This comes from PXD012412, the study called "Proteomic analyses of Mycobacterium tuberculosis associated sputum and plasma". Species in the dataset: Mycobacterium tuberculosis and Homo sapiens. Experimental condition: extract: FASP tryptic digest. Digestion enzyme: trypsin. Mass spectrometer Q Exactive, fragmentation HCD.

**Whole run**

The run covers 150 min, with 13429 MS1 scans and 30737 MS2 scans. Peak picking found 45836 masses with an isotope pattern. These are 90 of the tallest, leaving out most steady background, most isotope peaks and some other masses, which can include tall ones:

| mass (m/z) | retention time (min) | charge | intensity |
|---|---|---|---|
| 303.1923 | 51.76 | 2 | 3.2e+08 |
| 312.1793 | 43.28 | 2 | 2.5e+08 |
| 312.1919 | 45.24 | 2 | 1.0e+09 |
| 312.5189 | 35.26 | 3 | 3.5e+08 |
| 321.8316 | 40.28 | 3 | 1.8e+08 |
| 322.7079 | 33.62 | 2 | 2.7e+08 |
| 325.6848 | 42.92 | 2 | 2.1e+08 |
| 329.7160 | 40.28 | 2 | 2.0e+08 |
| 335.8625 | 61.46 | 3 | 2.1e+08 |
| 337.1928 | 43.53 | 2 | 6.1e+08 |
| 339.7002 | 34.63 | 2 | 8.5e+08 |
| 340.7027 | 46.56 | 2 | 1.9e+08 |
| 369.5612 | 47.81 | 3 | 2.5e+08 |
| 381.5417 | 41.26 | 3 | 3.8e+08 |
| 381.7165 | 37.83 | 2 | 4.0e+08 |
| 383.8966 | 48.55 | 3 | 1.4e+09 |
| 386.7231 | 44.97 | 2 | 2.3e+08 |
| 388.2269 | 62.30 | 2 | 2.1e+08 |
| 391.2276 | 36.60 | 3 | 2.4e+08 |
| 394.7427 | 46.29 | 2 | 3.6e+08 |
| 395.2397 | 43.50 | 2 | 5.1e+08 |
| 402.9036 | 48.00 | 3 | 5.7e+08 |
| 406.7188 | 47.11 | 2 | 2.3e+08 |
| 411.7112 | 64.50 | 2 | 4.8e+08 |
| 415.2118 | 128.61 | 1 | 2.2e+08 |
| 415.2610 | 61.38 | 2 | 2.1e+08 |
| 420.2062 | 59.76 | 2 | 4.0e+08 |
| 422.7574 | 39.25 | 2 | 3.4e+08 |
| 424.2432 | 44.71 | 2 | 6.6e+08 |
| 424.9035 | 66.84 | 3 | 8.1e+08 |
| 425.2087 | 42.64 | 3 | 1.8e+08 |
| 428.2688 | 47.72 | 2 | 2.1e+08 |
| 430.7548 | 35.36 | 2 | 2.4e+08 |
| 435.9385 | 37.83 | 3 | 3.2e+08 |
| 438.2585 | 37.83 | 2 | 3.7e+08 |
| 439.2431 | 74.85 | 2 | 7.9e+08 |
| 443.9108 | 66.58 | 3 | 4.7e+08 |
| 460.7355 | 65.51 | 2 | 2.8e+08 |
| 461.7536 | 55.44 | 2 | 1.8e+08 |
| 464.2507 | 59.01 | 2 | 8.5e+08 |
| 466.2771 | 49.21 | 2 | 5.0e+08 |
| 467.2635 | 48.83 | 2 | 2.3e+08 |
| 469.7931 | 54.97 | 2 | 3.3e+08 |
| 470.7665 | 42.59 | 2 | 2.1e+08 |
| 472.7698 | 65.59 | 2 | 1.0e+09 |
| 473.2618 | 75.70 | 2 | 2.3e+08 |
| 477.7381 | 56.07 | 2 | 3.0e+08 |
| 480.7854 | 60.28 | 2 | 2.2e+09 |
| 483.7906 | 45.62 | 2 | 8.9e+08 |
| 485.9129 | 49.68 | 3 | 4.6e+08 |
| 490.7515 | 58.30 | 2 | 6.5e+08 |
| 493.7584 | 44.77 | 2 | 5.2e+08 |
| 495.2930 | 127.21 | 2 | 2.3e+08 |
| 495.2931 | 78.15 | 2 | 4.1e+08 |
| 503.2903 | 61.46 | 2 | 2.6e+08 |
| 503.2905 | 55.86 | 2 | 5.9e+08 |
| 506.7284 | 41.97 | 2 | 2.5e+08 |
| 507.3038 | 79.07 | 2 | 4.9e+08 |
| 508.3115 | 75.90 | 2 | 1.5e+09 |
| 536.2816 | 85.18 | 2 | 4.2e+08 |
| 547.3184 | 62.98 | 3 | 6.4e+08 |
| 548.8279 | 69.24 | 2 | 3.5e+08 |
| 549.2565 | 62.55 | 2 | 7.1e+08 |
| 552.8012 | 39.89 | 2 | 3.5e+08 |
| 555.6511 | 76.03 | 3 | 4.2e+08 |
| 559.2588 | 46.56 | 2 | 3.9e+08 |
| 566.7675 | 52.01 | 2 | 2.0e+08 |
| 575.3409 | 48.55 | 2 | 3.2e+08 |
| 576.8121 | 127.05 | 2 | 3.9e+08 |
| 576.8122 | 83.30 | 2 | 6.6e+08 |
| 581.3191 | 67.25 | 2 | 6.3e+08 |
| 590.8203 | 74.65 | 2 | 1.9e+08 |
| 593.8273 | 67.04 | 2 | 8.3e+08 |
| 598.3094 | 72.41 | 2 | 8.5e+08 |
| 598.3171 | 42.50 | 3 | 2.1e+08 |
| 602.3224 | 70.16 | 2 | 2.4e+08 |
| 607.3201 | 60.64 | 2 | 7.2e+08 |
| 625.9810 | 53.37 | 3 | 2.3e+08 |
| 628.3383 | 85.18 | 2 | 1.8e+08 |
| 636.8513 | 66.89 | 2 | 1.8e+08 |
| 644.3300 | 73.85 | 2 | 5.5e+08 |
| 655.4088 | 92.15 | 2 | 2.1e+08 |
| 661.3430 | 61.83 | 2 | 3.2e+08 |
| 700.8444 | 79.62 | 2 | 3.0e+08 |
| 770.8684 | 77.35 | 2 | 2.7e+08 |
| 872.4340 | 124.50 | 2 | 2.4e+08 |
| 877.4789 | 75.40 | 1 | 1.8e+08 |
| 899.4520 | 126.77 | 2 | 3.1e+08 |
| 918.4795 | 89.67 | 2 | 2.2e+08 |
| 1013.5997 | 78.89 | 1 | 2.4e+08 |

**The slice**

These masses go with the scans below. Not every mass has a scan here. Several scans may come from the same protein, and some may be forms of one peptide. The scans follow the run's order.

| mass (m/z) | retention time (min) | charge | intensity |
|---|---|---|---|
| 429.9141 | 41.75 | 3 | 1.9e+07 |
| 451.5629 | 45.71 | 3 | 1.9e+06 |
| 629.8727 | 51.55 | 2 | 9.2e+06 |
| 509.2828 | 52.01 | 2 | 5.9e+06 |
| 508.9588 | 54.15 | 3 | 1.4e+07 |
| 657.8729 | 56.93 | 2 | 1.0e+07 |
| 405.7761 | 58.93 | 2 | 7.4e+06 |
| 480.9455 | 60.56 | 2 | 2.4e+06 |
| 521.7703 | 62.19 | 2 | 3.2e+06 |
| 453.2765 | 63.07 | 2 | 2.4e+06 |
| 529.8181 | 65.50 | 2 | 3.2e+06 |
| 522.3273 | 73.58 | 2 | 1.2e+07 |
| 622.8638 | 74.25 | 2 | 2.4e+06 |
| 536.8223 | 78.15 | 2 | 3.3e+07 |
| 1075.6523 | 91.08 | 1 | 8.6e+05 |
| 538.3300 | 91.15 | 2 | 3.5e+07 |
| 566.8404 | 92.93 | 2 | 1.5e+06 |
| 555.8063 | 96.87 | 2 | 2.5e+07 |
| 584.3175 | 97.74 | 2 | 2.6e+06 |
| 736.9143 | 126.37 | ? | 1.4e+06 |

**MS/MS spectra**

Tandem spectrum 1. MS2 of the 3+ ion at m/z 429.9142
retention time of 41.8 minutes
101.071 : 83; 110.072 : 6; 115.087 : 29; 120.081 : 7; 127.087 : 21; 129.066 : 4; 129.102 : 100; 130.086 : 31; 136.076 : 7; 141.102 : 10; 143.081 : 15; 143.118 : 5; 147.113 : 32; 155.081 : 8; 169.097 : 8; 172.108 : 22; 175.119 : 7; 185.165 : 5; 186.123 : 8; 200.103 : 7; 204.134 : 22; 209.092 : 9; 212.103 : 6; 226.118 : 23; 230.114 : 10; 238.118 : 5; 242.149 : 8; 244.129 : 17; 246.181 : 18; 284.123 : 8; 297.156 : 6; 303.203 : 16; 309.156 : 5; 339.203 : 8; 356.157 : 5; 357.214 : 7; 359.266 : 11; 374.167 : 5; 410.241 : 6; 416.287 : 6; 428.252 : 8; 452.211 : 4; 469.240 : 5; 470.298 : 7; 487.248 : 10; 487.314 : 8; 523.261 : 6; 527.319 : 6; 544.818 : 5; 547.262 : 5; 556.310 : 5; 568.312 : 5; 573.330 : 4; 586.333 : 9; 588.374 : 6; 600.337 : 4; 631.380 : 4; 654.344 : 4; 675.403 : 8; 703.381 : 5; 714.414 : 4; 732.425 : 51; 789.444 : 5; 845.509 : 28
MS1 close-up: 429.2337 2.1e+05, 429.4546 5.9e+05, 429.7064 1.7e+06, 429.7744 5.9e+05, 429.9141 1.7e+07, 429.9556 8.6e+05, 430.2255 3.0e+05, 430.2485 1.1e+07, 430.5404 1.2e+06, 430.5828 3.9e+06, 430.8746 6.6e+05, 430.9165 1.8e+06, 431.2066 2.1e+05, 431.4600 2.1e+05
Assigned peaks:
  129.102 y(1)-H2O
  101.071 a(1)
  732.425 y(7)
  147.113 y(1)
  130.086 y(1)-NH3
  845.509 y(8)
  172.108 a(2)
  246.181 y(2)
  244.129 internal DK
  359.266 y(3)
  230.114 internal TQ
  675.403 y(6)
  242.149 internal QI
  428.252 internal ADKL
  470.298 y(4)-NH3
  357.214 internal DKL
  200.103 b(2)
  588.374 y(5)
  212.103 internal TQ-H2O
  374.167 internal GSTQ
  556.310 b(5)
  544.818 y(10)²⁺
  714.414 y(7)-H2O
  129.066 b(1)
Leading candidate: (cam)-AADKLGSTQIVK, 65% or AAD(cam)KLGSTQIVK, 15% or AADK(cam)LGSTQIVK, 5%
From: BPI fold-containing family B member 1 (BPIFB1, Q8TDL5)

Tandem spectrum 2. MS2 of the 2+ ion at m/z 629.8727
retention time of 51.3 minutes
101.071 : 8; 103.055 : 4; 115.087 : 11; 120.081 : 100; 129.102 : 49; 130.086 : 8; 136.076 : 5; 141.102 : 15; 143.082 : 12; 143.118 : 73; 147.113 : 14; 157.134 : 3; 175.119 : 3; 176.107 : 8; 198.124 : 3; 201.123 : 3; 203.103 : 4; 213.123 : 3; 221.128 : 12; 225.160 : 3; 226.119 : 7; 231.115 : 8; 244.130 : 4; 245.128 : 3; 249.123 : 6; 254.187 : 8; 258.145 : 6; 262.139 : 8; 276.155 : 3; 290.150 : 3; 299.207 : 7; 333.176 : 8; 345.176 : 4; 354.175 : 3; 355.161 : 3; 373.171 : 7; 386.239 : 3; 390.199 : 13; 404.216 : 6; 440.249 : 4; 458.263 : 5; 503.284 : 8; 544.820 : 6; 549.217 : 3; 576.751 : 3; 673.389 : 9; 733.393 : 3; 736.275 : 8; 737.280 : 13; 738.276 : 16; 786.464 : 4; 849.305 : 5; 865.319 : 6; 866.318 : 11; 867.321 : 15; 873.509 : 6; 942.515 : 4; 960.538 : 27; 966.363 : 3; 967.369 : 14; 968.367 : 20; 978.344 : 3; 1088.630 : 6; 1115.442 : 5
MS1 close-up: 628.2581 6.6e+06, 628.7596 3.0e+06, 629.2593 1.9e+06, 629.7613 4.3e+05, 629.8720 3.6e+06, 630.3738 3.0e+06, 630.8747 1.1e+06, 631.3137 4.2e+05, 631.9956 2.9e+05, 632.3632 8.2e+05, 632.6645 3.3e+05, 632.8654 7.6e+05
Assigned peaks:
  143.118 a(1)
  129.102 y(1)-H2O
  960.538 y(9)
  147.113 y(1)
  390.199 y(3)
  673.389 y(6)
  503.284 y(4)
  130.086 y(1)-NH3
  299.207 b(2)
  373.171 y(3)-NH3
  258.145 y(2)-H2O
  1088.630 y(10)
  544.820 y(10)²⁺
  873.509 y(8)
  345.176 internal SSIG
  942.515 y(9)-H2O
  786.464 y(7)
  276.155 y(2)
  386.239 b(3)
Leading candidate: (cam)-LKSSIGLINEK, 90%
From: BPI fold-containing family B member 1 (BPIFB1, Q8TDL5)

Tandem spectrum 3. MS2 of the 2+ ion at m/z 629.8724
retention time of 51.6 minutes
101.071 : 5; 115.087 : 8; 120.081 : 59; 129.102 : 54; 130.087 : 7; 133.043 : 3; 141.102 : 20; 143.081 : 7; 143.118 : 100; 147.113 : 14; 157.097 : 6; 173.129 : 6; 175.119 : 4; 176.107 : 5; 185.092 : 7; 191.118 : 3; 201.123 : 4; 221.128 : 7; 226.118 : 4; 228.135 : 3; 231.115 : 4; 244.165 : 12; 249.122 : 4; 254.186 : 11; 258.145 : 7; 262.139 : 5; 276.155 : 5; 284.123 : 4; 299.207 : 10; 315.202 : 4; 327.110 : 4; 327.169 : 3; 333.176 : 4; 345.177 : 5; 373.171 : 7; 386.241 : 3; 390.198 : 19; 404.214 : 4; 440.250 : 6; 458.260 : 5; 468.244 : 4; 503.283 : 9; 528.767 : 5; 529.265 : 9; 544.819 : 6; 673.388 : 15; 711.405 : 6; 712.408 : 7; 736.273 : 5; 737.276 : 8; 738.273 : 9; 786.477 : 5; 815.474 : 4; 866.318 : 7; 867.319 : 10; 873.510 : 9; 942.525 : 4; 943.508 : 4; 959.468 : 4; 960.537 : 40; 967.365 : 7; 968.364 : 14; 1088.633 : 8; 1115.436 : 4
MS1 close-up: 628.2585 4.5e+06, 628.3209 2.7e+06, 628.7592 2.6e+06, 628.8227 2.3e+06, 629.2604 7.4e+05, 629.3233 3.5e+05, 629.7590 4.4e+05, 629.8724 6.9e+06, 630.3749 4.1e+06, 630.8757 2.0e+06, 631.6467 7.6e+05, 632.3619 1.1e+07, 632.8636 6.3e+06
The same precursor as scan 2 and at about the same time. The peaks in common include that scan's y(3), y(4), y(6), y(7), y(8), y(9), y(10) and y(10)²⁺.
Assigned peaks:
  143.118 a(1)
  129.102 y(1)-H2O
  960.537 y(9)
  390.198 y(3)
  673.388 y(6)
  147.113 y(1)
  299.207 b(2)
  503.283 y(4)
  873.510 y(8)
  1088.633 y(10)
  258.145 y(2)-H2O
  130.087 y(1)-NH3
  373.171 y(3)-NH3
  173.129 internal SI-CO
  544.819 y(10)²⁺
  345.177 internal SSIG
  276.155 y(2)
  786.477 y(7)
  943.508 y(9)-NH3
  201.123 internal SI
  942.525 y(9)-H2O
  386.241 b(3)
  228.135 internal IN
Leading candidate: (cam)-LKSSIGLINEK, 85%
From: BPI fold-containing family B member 1 (BPIFB1, Q8TDL5)

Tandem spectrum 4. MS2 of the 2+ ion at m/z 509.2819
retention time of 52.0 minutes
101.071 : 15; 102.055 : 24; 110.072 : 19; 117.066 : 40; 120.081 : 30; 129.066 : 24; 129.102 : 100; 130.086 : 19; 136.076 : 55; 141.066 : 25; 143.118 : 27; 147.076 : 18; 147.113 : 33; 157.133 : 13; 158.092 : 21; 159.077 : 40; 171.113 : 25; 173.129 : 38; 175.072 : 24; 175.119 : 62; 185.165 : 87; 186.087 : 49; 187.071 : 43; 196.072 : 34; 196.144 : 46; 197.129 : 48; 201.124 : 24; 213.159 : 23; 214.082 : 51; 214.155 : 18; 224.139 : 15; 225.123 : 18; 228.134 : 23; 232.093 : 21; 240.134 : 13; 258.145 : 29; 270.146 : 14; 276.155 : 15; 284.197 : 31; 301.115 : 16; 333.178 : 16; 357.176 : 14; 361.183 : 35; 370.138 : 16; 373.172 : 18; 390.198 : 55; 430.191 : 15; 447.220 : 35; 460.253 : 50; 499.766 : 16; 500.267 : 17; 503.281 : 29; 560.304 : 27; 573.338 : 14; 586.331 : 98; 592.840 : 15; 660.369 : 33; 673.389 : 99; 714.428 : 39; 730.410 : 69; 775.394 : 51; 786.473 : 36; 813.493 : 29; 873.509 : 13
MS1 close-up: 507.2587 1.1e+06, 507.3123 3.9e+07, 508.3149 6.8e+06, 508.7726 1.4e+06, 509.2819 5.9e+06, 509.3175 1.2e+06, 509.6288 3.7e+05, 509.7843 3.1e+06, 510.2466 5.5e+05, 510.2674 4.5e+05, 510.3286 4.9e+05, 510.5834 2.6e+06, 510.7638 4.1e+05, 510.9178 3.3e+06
Relative to scan 3, the neutral mass is about 241.18 Da lighter. Shared peaks include that scan's y(1), y(2), y(3), y(4), y(6), y(7) and y(8).
Assigned peaks:
  129.102 y(1)-H2O
  673.389 y(6)
  390.198 y(3)
  214.082 b(2)-H2O
  117.066 a(1)
  786.473 y(7)
  147.113 y(1)
  284.197 internal IGL
  258.145 y(2)-H2O
  503.281 y(4)
  102.055 immonium E
  232.093 b(2)
  130.086 y(1)-NH3
  373.172 y(3)-NH3
  276.155 y(2)
  357.176 internal INE
  873.509 y(8)
Leading candidate: (cam)-SSIGLINEK, 80%
From: BPI fold-containing family B member 1 (BPIFB1, Q8TDL5), if the peptide is right

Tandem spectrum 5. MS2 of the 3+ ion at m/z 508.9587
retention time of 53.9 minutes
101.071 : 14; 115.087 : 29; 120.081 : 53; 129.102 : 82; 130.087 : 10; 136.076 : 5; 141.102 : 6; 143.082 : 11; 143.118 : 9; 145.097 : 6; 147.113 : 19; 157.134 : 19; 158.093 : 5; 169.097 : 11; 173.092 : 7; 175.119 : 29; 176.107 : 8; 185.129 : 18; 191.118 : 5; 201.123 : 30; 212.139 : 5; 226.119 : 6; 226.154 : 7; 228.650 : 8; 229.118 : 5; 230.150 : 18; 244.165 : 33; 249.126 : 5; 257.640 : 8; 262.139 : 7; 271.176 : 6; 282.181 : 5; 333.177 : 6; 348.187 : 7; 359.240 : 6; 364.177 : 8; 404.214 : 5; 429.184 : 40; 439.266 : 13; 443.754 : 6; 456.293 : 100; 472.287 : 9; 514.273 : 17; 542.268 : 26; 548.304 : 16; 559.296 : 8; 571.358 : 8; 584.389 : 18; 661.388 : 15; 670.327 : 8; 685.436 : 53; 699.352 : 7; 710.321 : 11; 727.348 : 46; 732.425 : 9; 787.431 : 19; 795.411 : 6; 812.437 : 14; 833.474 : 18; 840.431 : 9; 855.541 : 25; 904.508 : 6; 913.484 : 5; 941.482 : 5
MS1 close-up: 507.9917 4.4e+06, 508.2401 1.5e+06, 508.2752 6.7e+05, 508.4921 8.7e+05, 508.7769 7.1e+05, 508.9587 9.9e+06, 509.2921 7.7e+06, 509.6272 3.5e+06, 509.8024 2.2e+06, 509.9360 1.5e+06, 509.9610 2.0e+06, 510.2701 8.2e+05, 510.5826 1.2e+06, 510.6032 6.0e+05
Assigned peaks: none made
Leading candidate: no peptide assigned

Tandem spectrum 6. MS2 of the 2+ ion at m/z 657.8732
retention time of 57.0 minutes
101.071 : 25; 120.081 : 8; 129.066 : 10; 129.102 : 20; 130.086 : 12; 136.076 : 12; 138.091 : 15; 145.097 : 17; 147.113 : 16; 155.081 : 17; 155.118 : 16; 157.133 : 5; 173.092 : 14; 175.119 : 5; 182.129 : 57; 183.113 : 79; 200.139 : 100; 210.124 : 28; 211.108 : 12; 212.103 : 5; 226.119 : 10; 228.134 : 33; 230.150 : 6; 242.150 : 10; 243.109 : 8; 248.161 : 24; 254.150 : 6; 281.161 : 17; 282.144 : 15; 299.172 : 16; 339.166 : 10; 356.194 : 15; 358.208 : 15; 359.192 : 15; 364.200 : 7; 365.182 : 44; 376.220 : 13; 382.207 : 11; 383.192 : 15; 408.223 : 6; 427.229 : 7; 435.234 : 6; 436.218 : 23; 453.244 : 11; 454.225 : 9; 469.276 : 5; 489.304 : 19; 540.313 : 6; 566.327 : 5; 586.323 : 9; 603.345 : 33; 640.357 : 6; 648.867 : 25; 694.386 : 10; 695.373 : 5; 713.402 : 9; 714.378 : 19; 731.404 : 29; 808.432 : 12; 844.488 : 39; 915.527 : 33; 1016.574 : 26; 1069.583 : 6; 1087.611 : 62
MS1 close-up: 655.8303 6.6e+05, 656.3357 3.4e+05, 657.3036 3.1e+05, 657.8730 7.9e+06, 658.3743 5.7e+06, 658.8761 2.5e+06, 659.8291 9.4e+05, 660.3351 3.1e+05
Assigned peaks:
  200.139 a(2)
  1087.611 y(10)
  844.488 y(7)
  228.134 b(2)
  915.527 y(8)
  603.345 y(5)
  731.404 y(6)
  210.124 b(2)-H2O
  1016.574 y(9)
  648.867 prec-H2O²⁺
  101.071 a(1)
  248.161 y(2)
  129.102 y(1)-H2O
  489.304 y(4)
  714.378 y(6)-NH3
  145.097 internal AT-CO
  281.161 b(3)-H2O
  155.081 internal AT-H2O
  299.172 b(3)
  147.113 y(1)
  383.192 b(4)-NH3
  358.208 y(3)-H2O
  282.144 b(3)-NH3
  356.194 internal LQN
  359.192 y(3)-NH3
  173.092 internal AT
  376.220 y(3)
  808.432 b(8)-H2O
  130.086 y(1)-NH3
  211.108 b(2)-NH3
  453.244 b(5)-H2O
  382.207 b(4)-H2O
  694.386 b(7)-H2O
  242.150 internal LQ
  586.323 y(5)-NH3
  713.402 y(6)-H2O
  454.225 b(5)-NH3
  243.109 internal QN
  427.229 internal ALQN
  230.150 y(2)-H2O
  469.276 internal LQNL
  566.327 b(6)-H2O
  695.373 b(7)-NH3
Leading candidate: QVATALQNLQTK, 99%
From: Vinculin (VCL, P18206)

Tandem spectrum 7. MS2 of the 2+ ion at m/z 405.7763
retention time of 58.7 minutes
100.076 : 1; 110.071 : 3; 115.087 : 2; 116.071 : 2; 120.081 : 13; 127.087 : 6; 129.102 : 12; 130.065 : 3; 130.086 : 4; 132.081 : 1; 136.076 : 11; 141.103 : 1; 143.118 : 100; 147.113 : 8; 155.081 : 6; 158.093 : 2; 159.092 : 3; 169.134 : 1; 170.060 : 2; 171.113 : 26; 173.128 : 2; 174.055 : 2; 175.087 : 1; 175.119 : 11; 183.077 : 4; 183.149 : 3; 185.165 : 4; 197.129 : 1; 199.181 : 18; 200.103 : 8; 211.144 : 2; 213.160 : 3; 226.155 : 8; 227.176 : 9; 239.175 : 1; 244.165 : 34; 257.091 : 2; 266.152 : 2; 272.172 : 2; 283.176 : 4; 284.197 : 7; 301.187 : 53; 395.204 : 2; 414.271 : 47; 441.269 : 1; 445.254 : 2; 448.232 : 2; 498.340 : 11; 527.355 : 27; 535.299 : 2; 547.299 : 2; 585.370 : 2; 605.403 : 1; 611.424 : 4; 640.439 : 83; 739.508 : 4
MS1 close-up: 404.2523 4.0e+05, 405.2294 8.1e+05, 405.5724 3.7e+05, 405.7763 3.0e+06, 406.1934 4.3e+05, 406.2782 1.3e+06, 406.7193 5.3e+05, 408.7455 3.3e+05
Assigned peaks:
  143.118 a(2)
  640.439 y(6)
  301.187 y(3)
  414.271 y(4)
  244.165 y(2)
  527.355 y(5)
  171.113 b(2)
  199.181 internal LI-CO
  129.102 y(1)-H2O
  227.176 internal LI
  147.113 y(1)
  226.155 y(2)-H2O
  284.197 b(3)
  155.081 internal GP
  127.087 internal GP-CO
  130.086 y(1)-NH3
  283.176 y(3)-H2O
  739.508 y(7)
  185.165 internal VL-CO
  213.160 internal VL
Leading candidate: AVLILGPK, 99%
From: BPI fold-containing family B member 1 (BPIFB1, Q8TDL5)

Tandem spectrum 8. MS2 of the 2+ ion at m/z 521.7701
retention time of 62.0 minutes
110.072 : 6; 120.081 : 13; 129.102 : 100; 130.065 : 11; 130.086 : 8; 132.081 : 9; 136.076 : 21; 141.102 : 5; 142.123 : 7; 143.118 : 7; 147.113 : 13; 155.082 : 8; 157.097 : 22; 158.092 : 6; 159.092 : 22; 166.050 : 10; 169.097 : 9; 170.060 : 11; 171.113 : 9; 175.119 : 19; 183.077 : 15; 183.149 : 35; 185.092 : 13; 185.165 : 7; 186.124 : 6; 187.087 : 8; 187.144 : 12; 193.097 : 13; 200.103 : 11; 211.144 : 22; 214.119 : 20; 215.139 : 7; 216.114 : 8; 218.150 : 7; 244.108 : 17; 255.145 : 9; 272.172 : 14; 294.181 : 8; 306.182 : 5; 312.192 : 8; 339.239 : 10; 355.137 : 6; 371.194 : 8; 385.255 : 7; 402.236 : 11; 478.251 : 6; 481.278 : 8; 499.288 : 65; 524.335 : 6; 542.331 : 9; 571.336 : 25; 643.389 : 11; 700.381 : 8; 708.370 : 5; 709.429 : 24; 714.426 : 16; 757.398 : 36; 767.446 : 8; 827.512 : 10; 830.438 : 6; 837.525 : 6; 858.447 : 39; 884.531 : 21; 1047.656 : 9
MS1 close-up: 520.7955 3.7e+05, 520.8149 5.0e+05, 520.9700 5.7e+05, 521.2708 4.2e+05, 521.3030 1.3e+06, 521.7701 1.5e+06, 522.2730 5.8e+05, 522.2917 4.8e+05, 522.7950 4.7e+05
Assigned peaks:
  858.447 y(7)
  757.398 y(6)
  571.336 y(4)
  159.092 immonium W
  157.097 a(2)
  175.119 y(1)
  272.172 y(2)
  185.092 b(2)
  255.145 y(2)-NH3
  700.381 y(5)
  385.255 y(3)
  158.092 y(1)-NH3
  478.251 y(8)²⁺
Leading candidate: SPTGEWLPR, 99%
From: Pulmonary surfactant-associated protein B (SFTPB, P07988)

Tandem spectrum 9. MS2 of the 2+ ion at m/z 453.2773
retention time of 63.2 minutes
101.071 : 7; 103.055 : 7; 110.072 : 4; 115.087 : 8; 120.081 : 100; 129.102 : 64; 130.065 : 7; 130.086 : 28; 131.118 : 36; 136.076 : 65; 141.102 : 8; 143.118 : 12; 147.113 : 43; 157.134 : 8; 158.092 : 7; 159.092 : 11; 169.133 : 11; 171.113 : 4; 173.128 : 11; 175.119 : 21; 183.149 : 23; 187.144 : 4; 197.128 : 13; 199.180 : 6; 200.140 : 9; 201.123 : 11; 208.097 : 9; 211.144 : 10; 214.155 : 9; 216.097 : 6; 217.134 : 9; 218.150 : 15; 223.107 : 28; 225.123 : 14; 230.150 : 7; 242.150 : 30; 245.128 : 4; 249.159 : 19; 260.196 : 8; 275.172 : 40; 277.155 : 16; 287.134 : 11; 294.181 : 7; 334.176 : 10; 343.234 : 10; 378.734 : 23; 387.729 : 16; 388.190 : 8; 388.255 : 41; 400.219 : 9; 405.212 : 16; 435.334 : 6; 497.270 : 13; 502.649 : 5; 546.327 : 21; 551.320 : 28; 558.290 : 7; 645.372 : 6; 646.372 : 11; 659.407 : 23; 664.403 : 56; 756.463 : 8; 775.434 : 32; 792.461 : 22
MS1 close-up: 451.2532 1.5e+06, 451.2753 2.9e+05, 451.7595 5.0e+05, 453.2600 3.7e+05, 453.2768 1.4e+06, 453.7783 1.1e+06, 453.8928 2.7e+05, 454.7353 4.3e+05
Assigned peaks:
  136.076 immonium Y
  129.102 y(1)-H2O
  664.403 y(6)
  147.113 y(1)
  388.255 y(4)
  275.172 y(3)
  775.434 y(7)-NH3
  242.150 b(2)
  130.086 y(1)-NH3
  551.320 y(5)
  792.461 y(7)
  405.212 internal QLY
  218.150 y(2)
  225.123 b(2)-NH3
  201.123 y(2)-NH3
  334.176 internal YLG
  214.155 a(2)
  200.140 y(2)-H2O
  101.071 immonium Q
Leading candidate: IQLYLGAK, 99%
From: BPI fold-containing family B member 1 (BPIFB1, Q8TDL5)

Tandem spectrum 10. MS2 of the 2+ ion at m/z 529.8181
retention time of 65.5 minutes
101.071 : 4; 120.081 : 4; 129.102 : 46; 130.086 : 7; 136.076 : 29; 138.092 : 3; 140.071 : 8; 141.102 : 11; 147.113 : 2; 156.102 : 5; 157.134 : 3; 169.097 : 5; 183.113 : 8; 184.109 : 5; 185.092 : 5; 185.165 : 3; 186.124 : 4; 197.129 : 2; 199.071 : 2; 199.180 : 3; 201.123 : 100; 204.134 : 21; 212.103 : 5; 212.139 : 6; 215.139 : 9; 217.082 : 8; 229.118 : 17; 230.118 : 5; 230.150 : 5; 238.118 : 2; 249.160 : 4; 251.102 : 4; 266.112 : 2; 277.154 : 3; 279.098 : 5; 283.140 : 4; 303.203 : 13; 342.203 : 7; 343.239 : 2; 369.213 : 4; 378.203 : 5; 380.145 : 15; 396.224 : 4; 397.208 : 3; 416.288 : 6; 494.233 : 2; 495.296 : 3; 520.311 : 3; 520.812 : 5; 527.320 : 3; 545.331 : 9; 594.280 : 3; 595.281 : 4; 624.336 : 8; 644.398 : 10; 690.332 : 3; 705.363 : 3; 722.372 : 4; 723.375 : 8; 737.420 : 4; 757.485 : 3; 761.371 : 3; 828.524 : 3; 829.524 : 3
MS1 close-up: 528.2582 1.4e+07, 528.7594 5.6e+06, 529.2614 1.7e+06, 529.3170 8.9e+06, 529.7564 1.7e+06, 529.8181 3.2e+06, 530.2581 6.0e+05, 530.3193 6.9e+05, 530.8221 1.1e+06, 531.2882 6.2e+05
Assigned peaks:
  129.102 y(1)-H2O
  204.134 y(2)
  644.398 y(5)
  130.086 y(1)-NH3
  520.812 prec-NH3²⁺ 13C
  186.124 y(2)-H2O
  101.071 immonium Q
  520.311 prec-NH3²⁺
  157.134 a(2)
  757.485 y(6)
  147.113 y(1)
Leading candidate: LADLRRQGK via the M+2 peak, 30% or LDALRRQGK via the M+2 peak, 5%
From: Vinculin (VCL, P18206), if the peptide is right

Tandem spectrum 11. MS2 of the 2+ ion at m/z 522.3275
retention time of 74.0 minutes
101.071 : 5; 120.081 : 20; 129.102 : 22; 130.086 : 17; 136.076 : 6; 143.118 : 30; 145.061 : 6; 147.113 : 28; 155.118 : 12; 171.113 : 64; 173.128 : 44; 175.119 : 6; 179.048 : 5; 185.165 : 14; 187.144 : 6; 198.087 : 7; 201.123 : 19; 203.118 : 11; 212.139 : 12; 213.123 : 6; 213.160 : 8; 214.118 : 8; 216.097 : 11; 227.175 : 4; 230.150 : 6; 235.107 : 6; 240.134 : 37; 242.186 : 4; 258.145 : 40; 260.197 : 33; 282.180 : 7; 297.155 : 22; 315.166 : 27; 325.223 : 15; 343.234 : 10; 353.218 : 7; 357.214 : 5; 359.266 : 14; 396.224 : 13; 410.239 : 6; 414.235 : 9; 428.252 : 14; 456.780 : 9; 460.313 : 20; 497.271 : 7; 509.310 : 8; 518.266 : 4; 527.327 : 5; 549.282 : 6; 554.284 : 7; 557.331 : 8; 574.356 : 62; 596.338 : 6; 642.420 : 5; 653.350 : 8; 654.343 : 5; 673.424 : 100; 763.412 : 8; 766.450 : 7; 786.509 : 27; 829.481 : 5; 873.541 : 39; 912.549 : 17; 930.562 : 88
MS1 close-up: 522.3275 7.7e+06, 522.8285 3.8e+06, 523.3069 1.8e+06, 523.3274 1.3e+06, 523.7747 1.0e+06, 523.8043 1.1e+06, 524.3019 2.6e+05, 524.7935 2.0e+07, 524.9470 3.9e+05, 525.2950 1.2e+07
Assigned peaks:
  673.424 y(6)
  930.562 y(9)
  171.113 b(2)
  574.356 y(5)
  173.128 internal SL-CO
  258.145 b(3)
  873.541 y(8)
  240.134 b(3)-H2O
  260.197 y(2)
  143.118 a(2)
  147.113 y(1)
  786.509 y(7)
  315.166 internal VNT
  129.102 y(1)-H2O
  297.155 internal VNT-H2O
  460.313 y(4)
  201.123 internal SL
  912.549 y(9)-H2O
  130.086 y(1)-NH3
  185.165 internal LV-CO
  359.266 y(3)
  428.252 internal LVNT
  216.097 internal NT
  456.780 y(9)-H2O²⁺
  414.235 internal SLVN
  557.331 y(5)-NH3
  214.118 internal VN
  213.160 internal LV
  198.087 internal NT-H2O
  766.450 b(8)-H2O
  353.218 b(4)-H2O
  145.061 internal GS
  230.150 a(3)
  357.214 internal GSLV
  242.186 y(2)-H2O
Leading candidate: LGSLVNTVLK, 99%
From: BPI fold-containing family B member 1 (BPIFB1, Q8TDL5)

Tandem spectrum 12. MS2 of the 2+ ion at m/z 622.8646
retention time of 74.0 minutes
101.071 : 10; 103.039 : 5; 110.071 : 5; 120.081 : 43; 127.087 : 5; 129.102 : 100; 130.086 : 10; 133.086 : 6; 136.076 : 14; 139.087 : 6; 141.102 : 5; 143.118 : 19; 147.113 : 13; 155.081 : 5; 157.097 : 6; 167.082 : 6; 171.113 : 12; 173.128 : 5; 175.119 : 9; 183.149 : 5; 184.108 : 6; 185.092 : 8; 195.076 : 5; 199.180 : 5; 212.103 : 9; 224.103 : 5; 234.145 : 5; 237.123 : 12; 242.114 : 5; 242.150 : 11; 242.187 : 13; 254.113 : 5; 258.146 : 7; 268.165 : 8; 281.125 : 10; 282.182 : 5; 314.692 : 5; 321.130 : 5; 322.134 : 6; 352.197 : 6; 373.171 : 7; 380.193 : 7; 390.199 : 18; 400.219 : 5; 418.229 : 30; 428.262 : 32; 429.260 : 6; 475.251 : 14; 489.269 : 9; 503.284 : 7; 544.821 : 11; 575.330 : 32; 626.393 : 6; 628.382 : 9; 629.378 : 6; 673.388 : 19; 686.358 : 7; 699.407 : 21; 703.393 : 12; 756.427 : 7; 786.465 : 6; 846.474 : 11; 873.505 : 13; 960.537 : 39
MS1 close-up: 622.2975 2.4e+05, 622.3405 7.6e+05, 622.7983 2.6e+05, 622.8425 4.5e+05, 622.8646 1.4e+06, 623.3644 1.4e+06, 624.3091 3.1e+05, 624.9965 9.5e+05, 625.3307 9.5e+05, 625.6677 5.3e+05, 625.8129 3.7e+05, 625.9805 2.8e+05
Against scan 3, this peptide measures about 14.02 Da lighter. Shared peaks include scan 3's y(1), y(3), y(4), y(6), y(7), y(8), y(9) and y(10)²⁺.
Assigned peaks:
  129.102 a(1)
  960.537 y(9)
  673.388 y(6)
  390.199 y(3)
  147.113 y(1)
  873.505 y(8)
  544.821 y(10)²⁺
  130.086 y(1)-NH3
  268.165 b(2)-NH3
  258.146 y(2)-H2O
  373.171 y(3)-NH3
  503.284 y(4)
  786.465 y(7)
  157.097 b(1)
Leading candidate: (carb)-LKSSIGLINEK, 85%
From: BPI fold-containing family B member 1 (BPIFB1, Q8TDL5)

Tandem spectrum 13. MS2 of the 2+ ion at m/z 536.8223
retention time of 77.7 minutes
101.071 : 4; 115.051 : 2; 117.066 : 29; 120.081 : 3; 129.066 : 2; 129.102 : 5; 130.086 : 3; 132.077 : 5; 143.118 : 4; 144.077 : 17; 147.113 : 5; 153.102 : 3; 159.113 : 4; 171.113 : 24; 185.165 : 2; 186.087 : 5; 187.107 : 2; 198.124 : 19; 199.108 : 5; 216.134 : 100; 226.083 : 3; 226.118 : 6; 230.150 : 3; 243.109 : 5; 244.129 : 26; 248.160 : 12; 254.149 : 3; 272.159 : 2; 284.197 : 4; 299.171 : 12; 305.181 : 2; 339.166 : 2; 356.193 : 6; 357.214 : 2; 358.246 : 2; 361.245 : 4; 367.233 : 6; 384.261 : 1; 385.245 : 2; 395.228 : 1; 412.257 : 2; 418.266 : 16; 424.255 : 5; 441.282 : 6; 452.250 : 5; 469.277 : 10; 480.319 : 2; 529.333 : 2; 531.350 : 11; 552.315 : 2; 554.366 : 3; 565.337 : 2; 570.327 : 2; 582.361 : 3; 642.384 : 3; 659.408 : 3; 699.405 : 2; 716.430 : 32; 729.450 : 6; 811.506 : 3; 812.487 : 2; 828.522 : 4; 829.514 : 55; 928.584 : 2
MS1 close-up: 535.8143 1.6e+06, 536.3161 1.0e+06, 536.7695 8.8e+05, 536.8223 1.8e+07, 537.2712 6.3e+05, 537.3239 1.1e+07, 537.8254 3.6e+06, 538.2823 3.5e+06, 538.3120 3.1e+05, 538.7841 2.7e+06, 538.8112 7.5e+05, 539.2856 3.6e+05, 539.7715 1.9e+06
Assigned peaks:
  216.134 a(2)
  829.514 y(8)
  716.430 y(7)
  117.066 a(1)
  244.129 b(2)
  171.113 internal LG
  418.266 y(4)
  299.171 internal LGQ
  248.160 y(2)
  531.350 y(5)
  356.193 internal GQLG
  226.118 b(2)-H2O
  129.102 y(1)-H2O
  147.113 y(1)
  186.087 internal GQ
  101.071 immonium Q
  361.245 y(3)
  143.118 internal LG-CO
  284.197 internal LGI
  230.150 y(2)-H2O
  130.086 y(1)-NH3
  642.384 y(6)-NH3
  811.506 y(8)-H2O
  254.149 internal GIT-H2O
  659.408 y(6)
  928.584 y(9)
  699.405 y(7)-NH3
  412.257 internal LGQL
  272.159 internal GIT
  357.214 b(3)
  385.245 internal LGIT
  812.487 y(8)-NH3
Leading candidate: (cam)-SVLGQLGITK, 80%
From: Alpha-1-antitrypsin (SERPINA1, P01009), if the peptide is right

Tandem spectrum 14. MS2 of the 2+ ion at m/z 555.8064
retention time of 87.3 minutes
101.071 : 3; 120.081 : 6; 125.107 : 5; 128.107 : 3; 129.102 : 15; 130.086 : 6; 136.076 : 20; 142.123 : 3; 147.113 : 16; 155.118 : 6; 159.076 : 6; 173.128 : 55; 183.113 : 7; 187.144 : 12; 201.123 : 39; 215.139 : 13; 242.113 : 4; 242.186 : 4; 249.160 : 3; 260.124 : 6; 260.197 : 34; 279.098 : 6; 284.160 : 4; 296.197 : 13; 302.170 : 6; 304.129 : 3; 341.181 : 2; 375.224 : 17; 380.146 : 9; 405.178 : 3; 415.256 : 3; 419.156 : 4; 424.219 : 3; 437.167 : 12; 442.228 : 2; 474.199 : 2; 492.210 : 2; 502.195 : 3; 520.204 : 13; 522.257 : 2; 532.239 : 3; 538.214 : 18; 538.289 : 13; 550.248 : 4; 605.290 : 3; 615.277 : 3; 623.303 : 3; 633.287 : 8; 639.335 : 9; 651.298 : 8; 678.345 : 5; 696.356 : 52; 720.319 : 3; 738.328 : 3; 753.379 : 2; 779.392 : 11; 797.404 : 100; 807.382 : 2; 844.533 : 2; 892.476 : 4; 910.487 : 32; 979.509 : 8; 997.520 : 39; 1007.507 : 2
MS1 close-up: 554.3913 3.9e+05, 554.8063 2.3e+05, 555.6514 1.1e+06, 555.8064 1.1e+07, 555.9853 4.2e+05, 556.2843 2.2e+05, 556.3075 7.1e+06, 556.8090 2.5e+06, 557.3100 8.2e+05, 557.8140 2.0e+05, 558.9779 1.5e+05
Assigned peaks:
  797.404 y(7)
  173.128 a(2)
  696.356 y(6)
  201.123 b(2)
  997.520 y(9)
  260.197 y(2)
  910.487 y(8)
  136.076 immonium Y
  375.224 y(3)
  147.113 y(1)
  129.102 y(1)-H2O
  296.197 b(3)-H2O
  538.289 y(4)
  215.139 internal IT
  187.144 internal IT-CO
  437.167 internal GTYD
  779.392 y(7)-H2O
  639.335 y(5)
  380.146 internal TYD
  979.509 y(9)-H2O
  183.113 b(2)-H2O
  302.170 internal SIT
  279.098 internal YD
  130.086 y(1)-NH3
  159.076 internal TG
  260.124 internal TGT
  678.345 y(6)-H2O
  284.160 internal SIT-H2O
  242.186 y(2)-H2O
  892.476 y(8)-H2O
  242.113 internal TGT-H2O
  415.256 b(4)
Leading candidate: LSITGTYDLK, 99%
From: Alpha-1-antitrypsin (SERPINA1, P01009)

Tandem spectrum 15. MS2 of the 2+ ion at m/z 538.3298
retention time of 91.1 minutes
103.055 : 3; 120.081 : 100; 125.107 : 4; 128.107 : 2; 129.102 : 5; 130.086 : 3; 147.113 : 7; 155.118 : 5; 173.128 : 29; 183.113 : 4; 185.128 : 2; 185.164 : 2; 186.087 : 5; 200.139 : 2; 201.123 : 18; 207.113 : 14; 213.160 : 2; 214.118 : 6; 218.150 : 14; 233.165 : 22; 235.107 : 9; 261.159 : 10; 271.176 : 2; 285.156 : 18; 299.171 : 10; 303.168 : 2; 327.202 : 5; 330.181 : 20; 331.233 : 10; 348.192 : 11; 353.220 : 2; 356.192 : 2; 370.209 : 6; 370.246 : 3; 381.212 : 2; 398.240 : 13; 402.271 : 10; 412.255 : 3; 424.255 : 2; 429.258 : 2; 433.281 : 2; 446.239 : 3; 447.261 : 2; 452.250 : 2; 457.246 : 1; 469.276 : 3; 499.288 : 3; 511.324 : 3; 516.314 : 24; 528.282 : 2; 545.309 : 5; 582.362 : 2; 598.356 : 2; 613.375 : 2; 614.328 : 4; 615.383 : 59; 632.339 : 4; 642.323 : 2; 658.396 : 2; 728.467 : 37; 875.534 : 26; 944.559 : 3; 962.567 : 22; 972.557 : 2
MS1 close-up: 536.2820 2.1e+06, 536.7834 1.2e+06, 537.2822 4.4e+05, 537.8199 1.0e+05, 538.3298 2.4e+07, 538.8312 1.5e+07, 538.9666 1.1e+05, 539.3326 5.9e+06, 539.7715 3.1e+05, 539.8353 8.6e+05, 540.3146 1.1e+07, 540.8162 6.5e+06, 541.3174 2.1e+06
Assigned peaks:
  120.081 immonium F
  615.383 y(6)
  728.467 y(7)
  173.128 a(2)
  875.534 y(8)
  516.314 y(5)
  962.567 y(9)
  233.165 internal FL-CO
  330.181 b(3)-H2O
  201.123 b(2)
  285.156 internal VNA
  207.113 internal SF-CO
  218.150 y(2)
  398.240 internal LVNA
  348.192 b(3)
  331.233 y(3)
  299.171 internal NAL
  261.159 internal FL
  402.271 y(4)
  235.107 internal SF
  147.113 y(1)
  370.209 internal NALA
  214.118 internal VN
  186.087 internal NA
  129.102 y(1)-H2O
  327.202 internal LVN
  183.113 b(2)-H2O
  130.086 y(1)-NH3
  944.559 y(9)-H2O
  499.288 y(5)-NH3
  185.164 internal LV-CO
  447.261 internal SFLV
  213.160 internal LV
  185.128 internal AL
  200.139 y(2)-H2O
  598.356 y(6)-NH3
Leading candidate: LSFLVNALAK, 99%
From: BPI fold-containing family B member 1 (BPIFB1, Q8TDL5)

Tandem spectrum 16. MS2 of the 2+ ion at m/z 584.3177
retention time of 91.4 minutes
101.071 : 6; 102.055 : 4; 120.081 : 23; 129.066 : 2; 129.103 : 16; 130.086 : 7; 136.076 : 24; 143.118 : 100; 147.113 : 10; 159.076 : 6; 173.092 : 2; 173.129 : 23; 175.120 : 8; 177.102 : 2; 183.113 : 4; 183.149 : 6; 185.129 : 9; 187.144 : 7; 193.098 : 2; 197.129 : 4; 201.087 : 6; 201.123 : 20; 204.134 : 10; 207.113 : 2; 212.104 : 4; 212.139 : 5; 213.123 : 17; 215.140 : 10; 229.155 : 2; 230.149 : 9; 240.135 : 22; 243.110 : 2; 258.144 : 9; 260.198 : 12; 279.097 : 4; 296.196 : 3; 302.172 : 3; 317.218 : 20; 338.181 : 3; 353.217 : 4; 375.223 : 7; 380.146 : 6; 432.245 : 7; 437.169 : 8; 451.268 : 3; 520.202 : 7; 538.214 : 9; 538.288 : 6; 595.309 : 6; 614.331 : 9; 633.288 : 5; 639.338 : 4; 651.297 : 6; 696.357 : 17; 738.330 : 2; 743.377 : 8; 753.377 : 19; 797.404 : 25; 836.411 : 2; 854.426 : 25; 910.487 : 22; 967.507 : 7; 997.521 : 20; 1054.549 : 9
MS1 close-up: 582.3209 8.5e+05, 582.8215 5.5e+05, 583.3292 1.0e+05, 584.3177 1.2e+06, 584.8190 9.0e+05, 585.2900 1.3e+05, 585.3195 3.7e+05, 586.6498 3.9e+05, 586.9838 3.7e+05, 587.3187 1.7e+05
Assigned peaks:
  854.426 y(7)
  136.076 immonium Y
  173.129 a(2)
  201.123 b(2)
  753.377 y(6)
  696.357 y(5)
  129.103 y(1)-H2O
  260.198 y(2)
  147.113 y(1)
  1054.549 y(9)
  437.169 internal TYD(cam)
  130.086 y(1)-NH3
  967.507 y(8)
  432.245 y(3)
  595.309 y(4)
  183.113 b(2)-H2O
  302.172 internal SIT
  296.196 b(3)-H2O
  836.411 y(7)-H2O
Leading candidate: LSITGTYD(cam)LK, 45% or (cam)-LSITGTYDLK, 25%
From: Alpha-1-antitrypsin (SERPINA1, P01009), if the peptide is right

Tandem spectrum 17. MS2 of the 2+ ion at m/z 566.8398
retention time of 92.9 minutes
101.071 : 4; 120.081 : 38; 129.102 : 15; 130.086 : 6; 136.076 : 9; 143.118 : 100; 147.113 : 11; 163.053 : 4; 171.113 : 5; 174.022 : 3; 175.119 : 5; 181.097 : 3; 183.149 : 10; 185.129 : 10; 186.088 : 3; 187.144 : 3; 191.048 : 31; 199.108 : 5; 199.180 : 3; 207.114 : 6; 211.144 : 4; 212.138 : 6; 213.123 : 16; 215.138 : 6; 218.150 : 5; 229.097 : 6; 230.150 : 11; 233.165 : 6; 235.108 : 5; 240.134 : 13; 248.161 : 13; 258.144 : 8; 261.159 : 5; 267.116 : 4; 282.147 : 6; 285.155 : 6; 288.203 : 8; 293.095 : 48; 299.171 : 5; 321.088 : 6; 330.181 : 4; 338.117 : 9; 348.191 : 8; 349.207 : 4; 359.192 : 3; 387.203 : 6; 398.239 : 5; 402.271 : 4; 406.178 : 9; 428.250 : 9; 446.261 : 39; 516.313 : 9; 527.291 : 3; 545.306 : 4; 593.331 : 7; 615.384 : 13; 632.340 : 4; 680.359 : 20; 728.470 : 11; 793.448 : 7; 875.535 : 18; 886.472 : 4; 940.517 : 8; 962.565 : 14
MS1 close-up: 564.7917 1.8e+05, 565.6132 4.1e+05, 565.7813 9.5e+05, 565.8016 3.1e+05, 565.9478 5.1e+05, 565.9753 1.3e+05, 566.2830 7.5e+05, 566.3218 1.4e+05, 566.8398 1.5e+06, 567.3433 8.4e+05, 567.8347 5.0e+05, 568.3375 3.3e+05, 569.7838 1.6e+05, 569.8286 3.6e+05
Relative to scan 15, this peptide measures about 57.02 Da heavier. The peaks in common include that scan's y(1), y(2), y(4), y(5), y(6), y(7), y(8) and y(9). Shifted by that mass: that scan's b(2) to 258.144.
Assigned peaks:
  143.118 a(1)
  120.081 immonium F
  875.535 y(8)
  129.102 y(1)-H2O
  962.565 y(9)
  615.384 y(6)
  240.134 b(2)-H2O
  230.150 a(2)
  728.470 y(7)
  147.113 y(1)
  516.313 y(5)
  348.191 internal SFL
  258.144 b(2)
  285.155 internal VNA
  130.086 y(1)-NH3
  387.203 b(3)-H2O
  398.239 internal LVNA
  218.150 y(2)
  299.171 internal NAL
  171.113 b(1)
  402.271 y(4)
  330.181 internal SFL-H2O
Leading candidate: (cam)-LSFLVNALAK, 85%
From: BPI fold-containing family B member 1 (BPIFB1, Q8TDL5)

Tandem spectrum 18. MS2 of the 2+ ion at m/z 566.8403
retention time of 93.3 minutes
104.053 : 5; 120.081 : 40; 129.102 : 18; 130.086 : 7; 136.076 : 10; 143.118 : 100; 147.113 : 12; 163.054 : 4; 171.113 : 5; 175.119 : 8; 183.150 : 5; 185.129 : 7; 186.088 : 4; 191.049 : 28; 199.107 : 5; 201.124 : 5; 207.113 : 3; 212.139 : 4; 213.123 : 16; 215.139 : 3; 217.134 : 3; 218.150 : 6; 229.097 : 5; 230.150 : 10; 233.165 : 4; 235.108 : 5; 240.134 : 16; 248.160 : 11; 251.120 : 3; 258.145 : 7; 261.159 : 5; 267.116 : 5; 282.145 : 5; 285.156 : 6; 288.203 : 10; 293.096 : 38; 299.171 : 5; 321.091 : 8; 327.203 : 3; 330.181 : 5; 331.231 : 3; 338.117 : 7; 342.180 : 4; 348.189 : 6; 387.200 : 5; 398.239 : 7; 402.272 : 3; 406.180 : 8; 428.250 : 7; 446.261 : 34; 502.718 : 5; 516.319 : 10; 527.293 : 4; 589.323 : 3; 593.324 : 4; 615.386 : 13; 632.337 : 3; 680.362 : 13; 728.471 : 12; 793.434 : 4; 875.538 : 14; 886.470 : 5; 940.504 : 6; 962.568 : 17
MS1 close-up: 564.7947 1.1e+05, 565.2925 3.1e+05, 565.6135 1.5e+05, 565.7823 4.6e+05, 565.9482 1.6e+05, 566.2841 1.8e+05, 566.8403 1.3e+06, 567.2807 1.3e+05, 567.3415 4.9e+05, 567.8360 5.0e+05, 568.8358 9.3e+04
Same precursor as scan 17 and at about the same time. Recurring here: scan 17's y(1), y(2), y(4), y(5), y(6), y(7), y(8) and y(9).
Assigned peaks:
  143.118 a(1)
  120.081 immonium F
  129.102 y(1)-H2O
  962.568 y(9)
  240.134 b(2)-H2O
  875.538 y(8)
  615.386 y(6)
  728.471 y(7)
  147.113 y(1)
  230.150 a(2)
  516.319 y(5)
  258.145 b(2)
  130.086 y(1)-NH3
  185.129 internal AL
  398.239 internal LVNA
  285.156 internal VNA
  348.189 internal SFL
  218.150 y(2)
  171.113 b(1)
  299.171 internal NAL
  330.181 internal SFL-H2O
  387.200 b(3)-H2O
  201.124 y(2)-NH3
  235.108 internal SF
  261.159 internal FL
  186.088 internal NA
  233.165 internal FL-CO
  331.231 y(3)
  207.113 internal SF-CO
  327.203 internal LVN
  402.272 y(4)
Leading candidate: (cam)-LSFLVNALAK, 85%
From: BPI fold-containing family B member 1 (BPIFB1, Q8TDL5)

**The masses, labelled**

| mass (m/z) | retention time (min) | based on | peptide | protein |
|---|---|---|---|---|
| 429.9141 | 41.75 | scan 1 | (cam)-AADKLGSTQIVK (site uncertain) | BPIFB1 |
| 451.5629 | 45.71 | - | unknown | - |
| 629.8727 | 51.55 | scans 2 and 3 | (cam)-LKSSIGLINEK | BPIFB1 |
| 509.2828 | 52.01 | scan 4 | (cam)-SSIGLINEK (uncertain) | BPIFB1, if the peptide is right |
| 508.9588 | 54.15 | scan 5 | unknown | - |
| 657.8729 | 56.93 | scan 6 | QVATALQNLQTK | VCL |
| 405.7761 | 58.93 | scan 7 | AVLILGPK | BPIFB1 |
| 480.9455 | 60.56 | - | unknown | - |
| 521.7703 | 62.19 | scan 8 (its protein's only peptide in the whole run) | SPTGEWLPR | SFTPB (rests on one peptide) |
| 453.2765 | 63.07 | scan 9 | IQLYLGAK | BPIFB1 |
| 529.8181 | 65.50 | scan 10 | LADLRRQGK via the M+2 peak (only a guess) | VCL, if the peptide is right |
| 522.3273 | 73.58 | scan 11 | LGSLVNTVLK | BPIFB1 |
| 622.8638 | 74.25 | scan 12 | (carb)-LKSSIGLINEK | BPIFB1 |
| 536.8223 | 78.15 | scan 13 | (cam)-SVLGQLGITK (uncertain) | SERPINA1, if the peptide is right |
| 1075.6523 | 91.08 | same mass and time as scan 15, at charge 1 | LSFLVNALAK | BPIFB1 |
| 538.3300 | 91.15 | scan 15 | LSFLVNALAK | BPIFB1 |
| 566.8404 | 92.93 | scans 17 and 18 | (cam)-LSFLVNALAK | BPIFB1 |
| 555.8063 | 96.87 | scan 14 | LSITGTYDLK | SERPINA1 |
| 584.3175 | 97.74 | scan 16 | LSITGTYD(cam)LK (only a guess) | SERPINA1, if the peptide is right |
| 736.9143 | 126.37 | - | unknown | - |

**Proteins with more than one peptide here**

- Scans 1, 2, 3, 7, 9, 11, 12, 15, 17 and 18: 6 peptides of BPI fold-containing family B member 1 (BPIFB1, Q8TDL5). These scans cover residues 27-34, 73-82, 173-182, 244-251 and 317-339 of its 484 residues. Scan 4 may belong here too.